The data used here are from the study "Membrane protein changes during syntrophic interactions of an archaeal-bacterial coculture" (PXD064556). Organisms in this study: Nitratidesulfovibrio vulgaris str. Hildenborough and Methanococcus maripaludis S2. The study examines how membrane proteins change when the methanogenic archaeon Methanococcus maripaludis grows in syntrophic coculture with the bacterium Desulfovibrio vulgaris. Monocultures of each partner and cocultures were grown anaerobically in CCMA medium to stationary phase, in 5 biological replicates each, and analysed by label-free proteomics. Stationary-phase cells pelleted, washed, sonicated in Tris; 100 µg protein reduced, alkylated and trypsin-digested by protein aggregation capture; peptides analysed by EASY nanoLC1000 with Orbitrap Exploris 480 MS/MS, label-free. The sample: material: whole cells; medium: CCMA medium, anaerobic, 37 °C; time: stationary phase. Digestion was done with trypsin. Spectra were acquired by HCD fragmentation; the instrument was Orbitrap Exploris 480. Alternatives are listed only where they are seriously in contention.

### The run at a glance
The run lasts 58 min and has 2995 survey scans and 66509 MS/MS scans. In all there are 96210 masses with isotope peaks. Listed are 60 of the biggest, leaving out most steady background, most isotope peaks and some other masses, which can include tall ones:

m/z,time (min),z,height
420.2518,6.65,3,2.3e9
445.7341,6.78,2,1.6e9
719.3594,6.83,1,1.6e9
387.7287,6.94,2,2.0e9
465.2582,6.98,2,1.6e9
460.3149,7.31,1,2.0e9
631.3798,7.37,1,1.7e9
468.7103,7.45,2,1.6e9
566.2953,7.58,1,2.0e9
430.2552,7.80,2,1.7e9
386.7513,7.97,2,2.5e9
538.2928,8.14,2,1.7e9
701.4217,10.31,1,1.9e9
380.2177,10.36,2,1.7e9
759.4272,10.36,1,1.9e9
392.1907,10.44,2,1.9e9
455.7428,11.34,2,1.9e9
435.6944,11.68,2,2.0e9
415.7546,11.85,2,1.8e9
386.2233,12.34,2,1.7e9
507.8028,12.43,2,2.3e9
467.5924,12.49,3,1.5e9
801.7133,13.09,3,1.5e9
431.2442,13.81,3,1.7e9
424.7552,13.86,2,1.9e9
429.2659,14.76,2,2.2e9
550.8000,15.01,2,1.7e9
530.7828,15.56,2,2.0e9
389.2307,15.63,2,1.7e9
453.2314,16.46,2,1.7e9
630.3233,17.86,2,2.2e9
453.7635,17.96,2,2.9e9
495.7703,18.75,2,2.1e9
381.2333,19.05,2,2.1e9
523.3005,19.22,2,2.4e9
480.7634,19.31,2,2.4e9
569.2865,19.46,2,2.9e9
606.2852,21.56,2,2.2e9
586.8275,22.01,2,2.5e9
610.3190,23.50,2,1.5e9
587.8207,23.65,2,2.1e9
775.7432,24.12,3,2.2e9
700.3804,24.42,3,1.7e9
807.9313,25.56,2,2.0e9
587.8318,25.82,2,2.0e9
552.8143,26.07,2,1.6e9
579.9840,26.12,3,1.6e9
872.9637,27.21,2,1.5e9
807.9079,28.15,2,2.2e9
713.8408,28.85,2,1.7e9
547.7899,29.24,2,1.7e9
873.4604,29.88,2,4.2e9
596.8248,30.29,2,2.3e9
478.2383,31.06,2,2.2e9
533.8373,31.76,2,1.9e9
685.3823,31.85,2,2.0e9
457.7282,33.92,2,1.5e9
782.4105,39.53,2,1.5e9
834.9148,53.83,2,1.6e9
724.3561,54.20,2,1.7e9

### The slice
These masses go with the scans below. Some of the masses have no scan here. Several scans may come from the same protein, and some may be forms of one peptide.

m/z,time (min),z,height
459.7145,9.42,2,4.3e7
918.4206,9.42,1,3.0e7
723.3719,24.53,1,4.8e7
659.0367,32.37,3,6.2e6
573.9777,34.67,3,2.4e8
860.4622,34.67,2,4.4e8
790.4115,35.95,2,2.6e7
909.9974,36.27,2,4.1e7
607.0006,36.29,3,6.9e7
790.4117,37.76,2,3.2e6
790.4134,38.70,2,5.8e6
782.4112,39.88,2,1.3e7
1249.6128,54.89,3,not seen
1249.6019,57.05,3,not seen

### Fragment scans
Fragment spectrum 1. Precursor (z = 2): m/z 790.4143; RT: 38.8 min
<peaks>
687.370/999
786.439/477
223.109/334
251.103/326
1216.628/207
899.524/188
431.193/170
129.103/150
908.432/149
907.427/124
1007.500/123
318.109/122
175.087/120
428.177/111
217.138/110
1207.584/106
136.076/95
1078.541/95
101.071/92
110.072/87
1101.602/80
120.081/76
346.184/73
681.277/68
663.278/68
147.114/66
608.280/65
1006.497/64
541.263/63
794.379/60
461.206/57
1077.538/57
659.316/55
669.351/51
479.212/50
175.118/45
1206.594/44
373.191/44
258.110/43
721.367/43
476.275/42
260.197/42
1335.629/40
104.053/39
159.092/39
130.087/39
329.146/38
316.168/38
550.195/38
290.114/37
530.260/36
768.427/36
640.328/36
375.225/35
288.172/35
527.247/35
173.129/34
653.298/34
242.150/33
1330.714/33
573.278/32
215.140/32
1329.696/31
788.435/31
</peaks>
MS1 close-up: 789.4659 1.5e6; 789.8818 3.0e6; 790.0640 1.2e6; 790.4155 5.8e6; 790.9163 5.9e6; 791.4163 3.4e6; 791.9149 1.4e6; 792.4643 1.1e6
Peak identities: 129.103: y1-H2O | 130.087: y1-NH3 | 136.076: immonium Y | 147.114: y1 | 159.092: immonium W | 223.109: a2 | 251.103: b2 | 260.197: y2 | 288.172: internal W(+15.99)I-CO | 290.114: internal DW(+15.99)-CO | 316.168: internal W(+15.99)I | 318.109: internal DW(+15.99) | 375.225: y3 | 428.177: internal PNTD | 431.193: internal IDW(+15.99) | 461.206: b4-H2O | 476.275: y4 | 479.212: b4 | 530.260: internal DW(+15.99)IV | 541.263: internal PNTDL | 663.278: b5-H2O | 669.351: y6-H2O | 687.370: y6 | 768.427: y7-H2O | 786.439: y7 | 794.379: b6 | 899.524: y8 | 1101.602: y9 | 1216.628: y10 | 1329.696: y11
Peptide: SYIDW(+15.99)IVPNTDLK
Probability correct: 0.90
Other contenders: none in contention
Protein: Porin (DVU_0799, Q72DY0, Nitratidesulfovibrio vulgaris)

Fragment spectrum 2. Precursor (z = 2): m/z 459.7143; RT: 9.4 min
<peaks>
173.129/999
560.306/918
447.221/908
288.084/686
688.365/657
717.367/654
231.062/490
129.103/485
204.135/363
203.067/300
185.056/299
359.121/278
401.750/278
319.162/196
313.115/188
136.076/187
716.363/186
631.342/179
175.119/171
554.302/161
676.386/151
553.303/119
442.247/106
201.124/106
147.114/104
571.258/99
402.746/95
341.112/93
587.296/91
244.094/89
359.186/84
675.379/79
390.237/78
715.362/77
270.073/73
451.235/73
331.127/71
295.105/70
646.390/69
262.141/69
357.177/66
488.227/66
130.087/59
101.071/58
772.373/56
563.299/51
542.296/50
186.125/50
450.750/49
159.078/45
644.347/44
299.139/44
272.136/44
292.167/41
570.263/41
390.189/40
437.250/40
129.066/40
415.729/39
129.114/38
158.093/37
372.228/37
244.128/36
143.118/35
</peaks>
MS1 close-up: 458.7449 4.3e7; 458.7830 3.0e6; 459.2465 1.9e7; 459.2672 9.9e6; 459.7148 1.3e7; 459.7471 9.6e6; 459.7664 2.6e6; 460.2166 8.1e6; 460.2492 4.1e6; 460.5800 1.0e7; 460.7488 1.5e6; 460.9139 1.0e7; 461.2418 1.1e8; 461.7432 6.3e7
Peak identities: 101.071: internal GA-CO | 129.066: internal GA | 129.103: y1-H2O | 130.087: y1-NH3 | 147.114: y1 | 186.125: y2-H2O | 203.067: a2 | 204.135: y2 | 231.062: b2 | 244.094: internal DGA | 270.073: b3-H2O | 288.084: b3 | 319.162: y3 | 331.127: a4 | 341.112: b4-H2O | 357.177: internal DGAL | 359.121: b4 | 447.221: y5 | 542.296: y6-H2O | 560.306: y6 | 631.342: y7 | 688.365: y8
Peptide: DDGALGADGK
Probability correct: 0.99
Other contenders: none in contention
Protein: Porin (DVU_0799, Q72DY0, Nitratidesulfovibrio vulgaris)

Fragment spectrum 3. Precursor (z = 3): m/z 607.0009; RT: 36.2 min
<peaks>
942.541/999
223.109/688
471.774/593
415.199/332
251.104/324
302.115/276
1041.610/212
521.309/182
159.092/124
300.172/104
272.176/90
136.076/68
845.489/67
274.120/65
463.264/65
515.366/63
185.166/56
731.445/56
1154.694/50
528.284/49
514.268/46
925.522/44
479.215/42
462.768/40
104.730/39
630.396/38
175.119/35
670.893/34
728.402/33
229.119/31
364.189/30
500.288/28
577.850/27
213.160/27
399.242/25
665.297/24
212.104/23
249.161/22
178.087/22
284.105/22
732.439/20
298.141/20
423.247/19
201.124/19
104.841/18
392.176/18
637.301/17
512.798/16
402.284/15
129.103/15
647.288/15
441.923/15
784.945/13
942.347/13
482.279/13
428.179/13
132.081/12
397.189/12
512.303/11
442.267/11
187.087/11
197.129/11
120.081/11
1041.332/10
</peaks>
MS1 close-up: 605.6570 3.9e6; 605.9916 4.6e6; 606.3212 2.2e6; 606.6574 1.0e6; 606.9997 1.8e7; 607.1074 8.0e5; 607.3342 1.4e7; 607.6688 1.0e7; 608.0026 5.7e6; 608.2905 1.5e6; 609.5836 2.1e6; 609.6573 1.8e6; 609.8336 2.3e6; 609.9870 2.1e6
Peak identities: 136.076: immonium Y | 159.092: immonium W | 175.119: y1 | 185.166: internal IV-CO | 197.129: internal VP | 201.124: internal ID-CO | 212.104: internal PN | 213.160: internal IV | 223.109: a2 | 229.119: internal ID | 251.104: b2 | 272.176: internal WI-CO | 274.120: internal DW-CO | 300.172: internal WI | 302.115: internal DW | 364.189: b3 | 399.242: internal WIV | 402.284: y3 | 415.199: internal IDW | 423.247: y7^2+ | 428.179: internal PNTD | 462.768: y8-H2O^2+ | 463.264: y8-NH3^2+ | 471.774: y8^2+ | 479.215: b4 | 512.303: y9-H2O^2+ | 512.798: y9-NH3^2+ | 514.268: internal DWIV | 515.366: y4 | 521.309: y9^2+ | 528.284: internal IDWI | 577.850: y10^2+ | 630.396: y5 | 637.301: a5 | 647.288: b5-H2O | 665.297: b5 | 670.893: y11^2+ | 728.402: y12^2+ | 731.445: y6 | 784.945: y13^2+ | 845.489: y7 | 925.522: y8-NH3 | 942.541: y8 | 1041.610: y9 | 1154.694: y10
Peptide: SYIDWIVPNTDLKVR
Probability correct: 0.99
Other contenders: none in contention
Protein: Porin (DVU_0799, Q72DY0, Nitratidesulfovibrio vulgaris)

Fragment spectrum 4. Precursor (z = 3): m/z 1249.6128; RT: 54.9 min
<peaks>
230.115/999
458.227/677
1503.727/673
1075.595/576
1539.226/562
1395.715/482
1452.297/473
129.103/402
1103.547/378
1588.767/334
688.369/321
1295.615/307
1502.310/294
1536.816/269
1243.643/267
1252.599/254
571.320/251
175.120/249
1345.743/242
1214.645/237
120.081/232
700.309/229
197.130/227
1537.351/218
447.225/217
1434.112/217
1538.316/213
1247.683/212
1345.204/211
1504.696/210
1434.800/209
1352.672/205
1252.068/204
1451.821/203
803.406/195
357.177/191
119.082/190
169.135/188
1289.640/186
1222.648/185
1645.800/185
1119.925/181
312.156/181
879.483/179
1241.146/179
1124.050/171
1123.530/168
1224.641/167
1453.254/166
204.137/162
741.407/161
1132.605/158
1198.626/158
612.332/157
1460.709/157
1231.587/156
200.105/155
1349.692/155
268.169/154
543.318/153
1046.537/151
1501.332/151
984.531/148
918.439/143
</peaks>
Compared with scan 2, the neutral mass is about 2828.40 Da heavier. The peaks in common include scan 2's y2, y5 and y8.
Peak identities: 120.081: immonium F | 129.103: y1-H2O | 204.137: y2 | 230.115: b2 | 447.225: y5 | 458.227: b4 | 543.318: a5 | 571.320: b5 | 688.369: y8 | 741.407: b7 | 803.406: y9 | 918.439: y10 | 1046.537: y11 | 1103.547: y12 | 1123.530: y21^2+ | 1252.068: y24^2+ | 1289.640: y13 | 1295.615: y25^2+ | 1503.727: y15 | 1539.226: y30^2+ | 1588.767: y31^2+
Peptide: TQIDIVASESLSGTVYFEMGDTIWGKDDGALGADGK
Probability correct: 0.90
Other contenders: none in contention
Protein: Porin (DVU_0799, Q72DY0, Nitratidesulfovibrio vulgaris)

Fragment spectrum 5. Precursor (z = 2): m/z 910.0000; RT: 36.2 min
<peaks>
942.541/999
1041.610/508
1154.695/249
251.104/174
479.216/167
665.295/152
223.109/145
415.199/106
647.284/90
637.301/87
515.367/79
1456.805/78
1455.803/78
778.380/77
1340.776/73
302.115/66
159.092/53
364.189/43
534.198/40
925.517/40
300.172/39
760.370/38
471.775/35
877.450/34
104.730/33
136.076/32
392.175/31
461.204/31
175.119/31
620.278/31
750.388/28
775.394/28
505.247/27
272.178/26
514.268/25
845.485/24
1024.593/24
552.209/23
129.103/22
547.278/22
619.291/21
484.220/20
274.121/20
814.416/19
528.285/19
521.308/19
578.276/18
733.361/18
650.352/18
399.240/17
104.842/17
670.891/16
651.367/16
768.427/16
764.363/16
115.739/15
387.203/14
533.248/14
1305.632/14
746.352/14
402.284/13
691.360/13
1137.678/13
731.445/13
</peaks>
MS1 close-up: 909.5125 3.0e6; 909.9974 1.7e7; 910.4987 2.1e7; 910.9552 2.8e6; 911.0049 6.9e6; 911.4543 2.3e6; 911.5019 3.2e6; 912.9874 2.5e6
The same neutral mass as scan 3, at another charge and at about the same time. The peaks in common include scan 3's y6, y7, y8, y8^2+, y9, y9^2+, y10 and y11^2+.
Peak identities: 136.076: immonium Y | 159.092: immonium W | 175.119: y1 | 223.109: a2 | 251.104: b2 | 272.178: internal WI-CO | 274.121: internal DW-CO | 300.172: internal WI | 302.115: internal DW | 364.189: b3 | 399.240: internal WIV | 402.284: y3 | 415.199: internal IDW | 461.204: b4-H2O | 471.775: y8^2+ | 479.216: b4 | 514.268: internal DWIV | 515.367: y4 | 521.308: y9^2+ | 528.285: internal IDWI | 637.301: a5 | 647.284: b5-H2O | 665.295: b5 | 670.891: y11^2+ | 731.445: y6 | 750.388: a6 | 760.370: b6-H2O | 778.380: b6 | 845.485: y7 | 877.450: b7 | 925.517: y8-NH3 | 942.541: y8 | 1024.593: y9-NH3 | 1041.610: y9 | 1137.678: y10-NH3 | 1154.695: y10 | 1340.776: y11 | 1455.803: y12 | 1456.805: y12 isotope
Peptide: SYIDWIVPNTDLKVR
Probability correct: 0.99
Other contenders: none in contention
Protein: Porin (DVU_0799, Q72DY0, Nitratidesulfovibrio vulgaris)

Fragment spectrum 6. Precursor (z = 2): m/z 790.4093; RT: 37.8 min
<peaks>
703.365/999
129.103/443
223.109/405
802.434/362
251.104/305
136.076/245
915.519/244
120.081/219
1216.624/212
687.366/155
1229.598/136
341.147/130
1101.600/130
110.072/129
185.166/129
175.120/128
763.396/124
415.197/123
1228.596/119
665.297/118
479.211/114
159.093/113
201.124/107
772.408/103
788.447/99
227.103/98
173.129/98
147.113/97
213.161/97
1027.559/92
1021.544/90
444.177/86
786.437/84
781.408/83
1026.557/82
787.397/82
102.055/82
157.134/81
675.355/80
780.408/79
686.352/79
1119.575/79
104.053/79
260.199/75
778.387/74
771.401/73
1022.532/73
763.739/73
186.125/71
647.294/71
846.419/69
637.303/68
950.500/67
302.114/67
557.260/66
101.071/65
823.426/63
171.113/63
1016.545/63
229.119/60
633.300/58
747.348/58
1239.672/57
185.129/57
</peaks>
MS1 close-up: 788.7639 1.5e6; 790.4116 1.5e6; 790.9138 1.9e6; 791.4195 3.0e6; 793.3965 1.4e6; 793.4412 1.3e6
The same precursor as scan 1. A modification may sit on another residue here, which would move the fragments between the two sites. The peaks in common include scan 1's b2, b4, y1, y2, y9 and y10.
Peak identities: 129.103: y1-H2O | 136.076: immonium Y | 147.113: y1 | 159.093: immonium W | 185.166: internal IV-CO | 201.124: internal ID-CO | 213.161: internal IV | 223.109: a2 | 229.119: internal ID | 251.104: b2 | 260.199: y2 | 302.114: internal DW | 415.197: internal IDW | 444.177: internal P(+15.99)NTD | 479.211: b4 | 557.260: internal P(+15.99)NTDL | 637.303: a5 | 665.297: b5 | 703.365: y6 | 778.387: b6 | 781.408: p-H2O^2+ | 802.434: y7 | 915.519: y8 | 1101.600: y9 | 1216.624: y10
Peptide: SYIDWIVP(+15.99)NTDLK
Probability correct: 0.70
Other contenders: something unlisted - 0.30
Protein: Porin (DVU_0799, Q72DY0, Nitratidesulfovibrio vulgaris), if the peptide is right

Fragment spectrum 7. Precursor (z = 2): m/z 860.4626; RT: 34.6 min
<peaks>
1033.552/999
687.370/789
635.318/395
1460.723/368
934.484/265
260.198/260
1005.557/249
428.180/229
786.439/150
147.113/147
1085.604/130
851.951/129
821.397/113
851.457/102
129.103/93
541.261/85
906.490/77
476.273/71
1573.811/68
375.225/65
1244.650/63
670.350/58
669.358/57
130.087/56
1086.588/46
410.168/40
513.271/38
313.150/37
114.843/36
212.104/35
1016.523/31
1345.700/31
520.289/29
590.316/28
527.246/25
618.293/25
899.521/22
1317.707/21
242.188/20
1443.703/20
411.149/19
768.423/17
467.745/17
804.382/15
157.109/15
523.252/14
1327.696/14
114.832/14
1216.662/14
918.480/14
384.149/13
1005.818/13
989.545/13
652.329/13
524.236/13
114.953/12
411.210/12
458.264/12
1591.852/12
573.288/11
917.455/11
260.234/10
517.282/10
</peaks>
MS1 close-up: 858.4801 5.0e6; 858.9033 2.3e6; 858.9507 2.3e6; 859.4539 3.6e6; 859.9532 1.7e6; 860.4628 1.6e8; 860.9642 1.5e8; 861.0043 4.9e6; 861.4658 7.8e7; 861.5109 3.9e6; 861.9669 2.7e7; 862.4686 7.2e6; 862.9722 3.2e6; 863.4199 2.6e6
Against scan 1, the neutral mass is about 140.10 Da heavier. Recurring here: scan 1's y1, y2, y3, y4, y6, y7 and y8. Shifted by that mass: that scan's b6 to 934.484 (b7 here).
Peak identities: 129.103: y1-H2O | 130.087: y1-NH3 | 147.113: y1 | 212.104: internal PN | 242.188: y2-H2O | 260.198: y2 | 313.150: internal PNT | 375.225: y3 | 428.180: internal PNTD | 458.264: y4-H2O | 467.745: b7^2+ | 476.273: y4 | 517.282: b8^2+ | 520.289: b4 | 541.261: internal PNTDL | 573.288: y5-NH3 | 590.316: y5 | 618.293: b5-NH3 | 635.318: b5 | 669.358: y6-H2O | 670.350: y6-NH3 | 687.370: y6 | 768.423: y7-H2O | 786.439: y7 | 821.397: b6 | 851.457: p-H2O^2+ | 851.951: p-NH3^2+ | 899.521: y8 | 906.490: a7 | 917.455: b7-NH3 | 934.484: b7 | 1005.557: a8 | 1016.523: b8-NH3 | 1033.552: b8 | 1085.604: y9 | 1244.650: b10 | 1317.707: a11 | 1327.696: b11-H2O | 1345.700: b11 | 1443.703: b12-NH3 | 1460.723: b12 | 1573.811: b13
Peptide: RSYIDWIVPNTDLK
Probability correct: 0.99
Other contenders: none in contention
Protein: Porin (DVU_0799, Q72DY0, Nitratidesulfovibrio vulgaris)

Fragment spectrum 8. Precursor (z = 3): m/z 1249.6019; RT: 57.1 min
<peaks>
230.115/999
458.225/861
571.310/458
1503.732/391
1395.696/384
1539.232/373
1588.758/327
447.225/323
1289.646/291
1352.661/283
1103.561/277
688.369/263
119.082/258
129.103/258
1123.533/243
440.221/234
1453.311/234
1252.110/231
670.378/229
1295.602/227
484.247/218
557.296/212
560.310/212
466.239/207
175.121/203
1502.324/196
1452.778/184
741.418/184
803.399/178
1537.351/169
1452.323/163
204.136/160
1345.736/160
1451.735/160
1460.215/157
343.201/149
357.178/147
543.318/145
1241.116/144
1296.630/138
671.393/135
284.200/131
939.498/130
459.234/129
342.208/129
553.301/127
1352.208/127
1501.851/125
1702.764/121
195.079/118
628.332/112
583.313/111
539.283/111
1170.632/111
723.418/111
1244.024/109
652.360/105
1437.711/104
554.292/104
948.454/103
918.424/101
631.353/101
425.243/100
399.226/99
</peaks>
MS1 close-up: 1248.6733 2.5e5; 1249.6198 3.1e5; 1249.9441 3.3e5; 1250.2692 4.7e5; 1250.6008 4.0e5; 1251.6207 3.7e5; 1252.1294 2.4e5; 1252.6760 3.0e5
The same precursor as scan 4, but 2 min later. Recurring here: scan 4's y10, y12, y13, y15, y21^2+, y25^2+, y30^2+ and y31^2+.
Peak identities: 129.103: y1-H2O | 204.136: y2 | 230.115: b2 | 284.200: internal IVA | 342.208: internal IDI | 343.201: b3 | 357.178: internal QID | 399.226: internal DIVA | 440.221: b4-H2O | 447.225: y5 | 458.225: b4 | 543.318: a5 | 553.301: b5-H2O | 554.292: b5-NH3 | 560.310: y6 | 571.310: b5 | 631.353: y7 | 652.360: b6-H2O | 670.378: b6 | 688.369: y8 | 723.418: b7-H2O | 741.418: b7 | 803.399: y9 | 918.424: y10 | 939.498: b9-H2O | 1103.561: y12 | 1123.533: y21^2+ | 1252.110: y24^2+ | 1289.646: y13 | 1295.602: y25^2+ | 1503.732: y15 | 1539.232: y30^2+ | 1588.758: y31^2+
Peptide: TQIDIVASESLSGTVYFEMGDTIWGKDDGALGADGK
Probability correct: 0.90
Other contenders: none in contention
Protein: Porin (DVU_0799, Q72DY0, Nitratidesulfovibrio vulgaris)

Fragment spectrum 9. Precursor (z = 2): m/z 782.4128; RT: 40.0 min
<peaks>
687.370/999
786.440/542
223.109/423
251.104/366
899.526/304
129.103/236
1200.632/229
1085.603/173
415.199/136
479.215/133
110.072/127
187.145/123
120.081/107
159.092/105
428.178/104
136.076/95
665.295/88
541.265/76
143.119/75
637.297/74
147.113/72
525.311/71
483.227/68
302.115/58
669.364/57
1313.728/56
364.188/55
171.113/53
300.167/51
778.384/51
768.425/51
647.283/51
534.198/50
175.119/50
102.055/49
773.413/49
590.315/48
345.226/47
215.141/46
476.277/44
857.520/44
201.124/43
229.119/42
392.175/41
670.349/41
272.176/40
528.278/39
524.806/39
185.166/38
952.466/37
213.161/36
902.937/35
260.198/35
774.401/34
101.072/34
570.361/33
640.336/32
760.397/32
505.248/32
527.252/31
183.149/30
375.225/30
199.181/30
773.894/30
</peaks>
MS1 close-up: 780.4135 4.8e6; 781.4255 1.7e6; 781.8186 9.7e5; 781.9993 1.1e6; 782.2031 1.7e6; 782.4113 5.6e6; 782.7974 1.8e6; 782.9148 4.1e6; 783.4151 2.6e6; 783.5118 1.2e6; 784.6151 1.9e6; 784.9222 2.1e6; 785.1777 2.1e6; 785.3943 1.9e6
Compared with scan 1, this peptide measures about 16.00 Da lighter. Recurring here: that scan's b4, y1, y2, y3, y4, y6, y7 and y8. Shifted by that mass: scan 1's b6 to 778.384, y9 to 1085.603, y10 to 1200.632.
Peak identities: 129.103: y1-H2O | 136.076: immonium Y | 147.113: y1 | 159.092: immonium W | 185.166: internal IV-CO | 201.124: internal ID-CO | 213.161: internal IV | 223.109: a2 | 229.119: internal ID | 251.104: b2 | 260.198: y2 | 302.115: internal DW | 364.188: b3 | 375.225: y3 | 415.199: internal IDW | 428.178: internal PNTD | 476.277: y4 | 479.215: b4 | 541.265: internal PNTDL | 590.315: y5 | 637.297: a5 | 647.283: b5-H2O | 665.295: b5 | 669.364: y6-H2O | 670.349: y6-NH3 | 687.370: y6 | 768.425: y7-H2O | 773.894: p-NH3^2+ | 774.401: p-NH3^2+ isotope | 778.384: b6 | 786.440: y7 | 899.526: y8 | 1085.603: y9 | 1200.632: y10
Peptide: SYIDWIVPNTDLK
Probability correct: 0.99
Other contenders: none in contention
Protein: Porin (DVU_0799, Q72DY0, Nitratidesulfovibrio vulgaris)

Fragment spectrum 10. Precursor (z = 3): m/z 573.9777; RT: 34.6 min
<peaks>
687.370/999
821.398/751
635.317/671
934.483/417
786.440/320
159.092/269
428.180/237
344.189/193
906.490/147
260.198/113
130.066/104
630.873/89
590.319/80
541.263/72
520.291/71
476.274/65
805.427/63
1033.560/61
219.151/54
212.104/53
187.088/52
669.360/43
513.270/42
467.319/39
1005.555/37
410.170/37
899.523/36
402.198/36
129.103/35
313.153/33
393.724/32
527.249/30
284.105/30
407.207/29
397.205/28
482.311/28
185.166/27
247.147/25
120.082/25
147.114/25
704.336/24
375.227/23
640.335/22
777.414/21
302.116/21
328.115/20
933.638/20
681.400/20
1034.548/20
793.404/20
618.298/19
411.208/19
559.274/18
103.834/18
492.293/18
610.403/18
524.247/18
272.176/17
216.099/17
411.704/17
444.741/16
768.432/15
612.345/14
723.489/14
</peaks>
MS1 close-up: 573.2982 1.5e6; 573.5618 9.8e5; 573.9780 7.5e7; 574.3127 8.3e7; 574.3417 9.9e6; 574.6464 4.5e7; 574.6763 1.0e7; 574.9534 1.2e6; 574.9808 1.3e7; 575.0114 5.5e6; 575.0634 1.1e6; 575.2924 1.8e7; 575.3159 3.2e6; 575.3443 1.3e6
Same neutral mass as scan 7, in a different charge state and at about the same time. The peaks in common include scan 7's y1, y2, y3, y4, y5, y6, y7 and y8.
Peak identities: 129.103: y1-H2O | 147.114: y1 | 159.092: immonium W | 212.104: internal PN | 216.099: internal NT | 260.198: y2 | 302.116: internal DW | 313.153: internal PNT | 344.189: y6^2+ | 375.227: y3 | 393.724: y7^2+ | 402.198: b6-H2O^2+ | 407.207: b3 | 428.180: internal PNTD | 476.274: y4 | 492.293: a4 | 520.291: b4 | 541.263: internal PNTDL | 590.319: y5 | 618.298: b5-NH3 | 635.317: b5 | 669.360: y6-H2O | 687.370: y6 | 768.432: y7-H2O | 786.440: y7 | 793.404: a6 | 821.398: b6 | 899.523: y8 | 906.490: a7 | 934.483: b7 | 1005.555: a8 | 1033.560: b8
Peptide: RSYIDWIVPNTDLK
Probability correct: 0.99
Other contenders: none in contention
Protein: Porin (DVU_0799, Q72DY0, Nitratidesulfovibrio vulgaris)

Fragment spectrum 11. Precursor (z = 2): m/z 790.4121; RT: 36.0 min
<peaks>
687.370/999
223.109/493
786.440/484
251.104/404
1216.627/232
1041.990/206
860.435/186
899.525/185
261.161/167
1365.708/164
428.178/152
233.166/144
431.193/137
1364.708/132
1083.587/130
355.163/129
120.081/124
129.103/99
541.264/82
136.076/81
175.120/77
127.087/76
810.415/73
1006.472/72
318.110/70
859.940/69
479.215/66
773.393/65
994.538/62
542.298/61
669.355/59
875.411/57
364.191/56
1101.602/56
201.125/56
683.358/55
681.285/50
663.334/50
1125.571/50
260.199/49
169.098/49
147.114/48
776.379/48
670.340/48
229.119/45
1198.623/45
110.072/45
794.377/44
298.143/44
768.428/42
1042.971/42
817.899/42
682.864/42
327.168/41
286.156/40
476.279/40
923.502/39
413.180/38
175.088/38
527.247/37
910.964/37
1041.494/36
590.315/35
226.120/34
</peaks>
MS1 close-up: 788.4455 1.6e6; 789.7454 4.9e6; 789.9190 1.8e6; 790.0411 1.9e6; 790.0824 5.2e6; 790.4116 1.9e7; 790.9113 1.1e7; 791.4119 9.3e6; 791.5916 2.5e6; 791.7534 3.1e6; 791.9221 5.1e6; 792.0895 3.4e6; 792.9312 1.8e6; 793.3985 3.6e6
Same precursor as scan 1, but 3 min earlier. Recurring here: scan 1's y1, y2, y4, y6, y7, y8, y9 and y10.
Peak identities: 129.103: y1-H2O | 136.076: immonium Y | 147.114: y1 | 201.125: internal ID-CO | 223.109: a2 | 229.119: internal ID | 251.104: b2 | 260.199: y2 | 318.110: internal DW(+15.99) | 364.191: b3 | 428.178: internal PNTD | 431.193: internal IDW(+15.99) | 476.279: y4 | 479.215: b4 | 541.264: internal PNTDL | 542.298: y9-H2O^2+ | 590.315: y5 | 669.355: y6-H2O | 670.340: y6-NH3 | 681.285: b5 | 687.370: y6 | 768.428: y7-H2O | 786.440: y7 | 794.377: b6 | 899.525: y8 | 1083.587: y9-H2O | 1101.602: y9 | 1198.623: y10-H2O | 1216.627: y10
Peptide: SYIDW(+15.99)IVPNTDLK
Probability correct: 0.90
Other contenders: none in contention
Protein: Porin (DVU_0799, Q72DY0, Nitratidesulfovibrio vulgaris)

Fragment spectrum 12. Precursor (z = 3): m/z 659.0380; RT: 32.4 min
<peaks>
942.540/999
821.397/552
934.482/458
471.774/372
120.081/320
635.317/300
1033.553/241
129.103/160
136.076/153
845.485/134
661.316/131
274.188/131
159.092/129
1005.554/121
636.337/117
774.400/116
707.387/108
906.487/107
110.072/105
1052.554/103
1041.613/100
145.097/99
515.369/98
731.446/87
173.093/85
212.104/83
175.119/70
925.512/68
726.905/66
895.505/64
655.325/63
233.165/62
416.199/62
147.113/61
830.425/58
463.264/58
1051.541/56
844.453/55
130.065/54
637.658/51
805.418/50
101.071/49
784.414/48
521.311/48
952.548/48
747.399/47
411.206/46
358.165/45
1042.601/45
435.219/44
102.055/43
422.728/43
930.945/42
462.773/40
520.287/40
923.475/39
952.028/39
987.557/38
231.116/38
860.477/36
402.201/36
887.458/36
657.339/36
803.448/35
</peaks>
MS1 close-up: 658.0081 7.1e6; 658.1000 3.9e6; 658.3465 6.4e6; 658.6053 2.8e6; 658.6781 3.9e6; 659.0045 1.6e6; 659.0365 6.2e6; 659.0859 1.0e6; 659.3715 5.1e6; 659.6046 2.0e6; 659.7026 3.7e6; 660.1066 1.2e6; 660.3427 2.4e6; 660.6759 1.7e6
Relative to scan 5, the neutral mass is about 156.11 Da heavier. Shared peaks include that scan's y1, y4, y6, y7, y8, y8^2+, y9 and y9^2+. Moved by the same mass: that scan's b3 to 520.287 (b4 here), b4 to 635.317 (b5 here), b5 to 821.397 (b6 here), b6 to 934.482 (b7 here), b7 to 1033.553 (b8 here).
Peak identities: 136.076: immonium Y | 159.092: immonium W | 175.119: y1 | 212.104: internal PN | 274.188: y2 | 402.201: b6-H2O^2+ | 411.206: b6^2+ | 462.773: y8-H2O^2+ | 463.264: y8-NH3^2+ | 471.774: y8^2+ | 515.369: y4 | 520.287: b4 | 521.311: y9^2+ | 635.317: b5 | 731.446: y6 | 821.397: b6 | 845.485: y7 | 906.487: a7 | 925.512: y8-NH3 | 934.482: b7 | 942.540: y8 | 1005.554: a8 | 1033.553: b8 | 1041.613: y9
Peptide: RSYIDWIVPNTDLKVR
Probability correct: 0.99
Other contenders: none in contention
Protein: Porin (DVU_0799, Q72DY0, Nitratidesulfovibrio vulgaris)
Likely also present: RFMPELFGSEFDQIKK (3+, m/z 658.01): 147.113: y1 | 435.219: b3 | 661.316: b5 | 774.400: b6 | 1051.541: y9

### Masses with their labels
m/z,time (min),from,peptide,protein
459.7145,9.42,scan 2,DDGALGADGK,Porin (Q72DY0)
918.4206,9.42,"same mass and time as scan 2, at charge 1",DDGALGADGK,Porin (Q72DY0)
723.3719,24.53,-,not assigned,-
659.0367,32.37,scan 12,RSYIDWIVPNTDLKVR,Porin (Q72DY0)
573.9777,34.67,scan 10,RSYIDWIVPNTDLK,Porin (Q72DY0)
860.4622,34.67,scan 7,RSYIDWIVPNTDLK,Porin (Q72DY0)
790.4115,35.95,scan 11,SYIDW(+15.99)IVPNTDLK,Porin (Q72DY0)
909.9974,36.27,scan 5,SYIDWIVPNTDLKVR,Porin (Q72DY0)
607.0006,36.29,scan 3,SYIDWIVPNTDLKVR,Porin (Q72DY0)
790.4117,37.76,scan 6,SYIDWIVP(+15.99)NTDLK (uncertain),"Porin (Q72DY0), if the peptide is right"
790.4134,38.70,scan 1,SYIDW(+15.99)IVPNTDLK,Porin (Q72DY0)
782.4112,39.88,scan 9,SYIDWIVPNTDLK,Porin (Q72DY0)
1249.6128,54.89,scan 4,TQIDIVASESLSGTVYFEMGDTIWGKDDGALGADGK,Porin (Q72DY0)
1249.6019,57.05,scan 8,TQIDIVASESLSGTVYFEMGDTIWGKDDGALGADGK,Porin (Q72DY0)

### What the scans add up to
- Scans 1, 2, 3, 4, 5, 7, 8, 9, 10, 11 and 12: 6 peptides of Porin (DVU_0799, Q72DY0, Nitratidesulfovibrio vulgaris). These scans cover residues 65-100 and 106-121 of its 466 residues. Scan 6 may belong here too.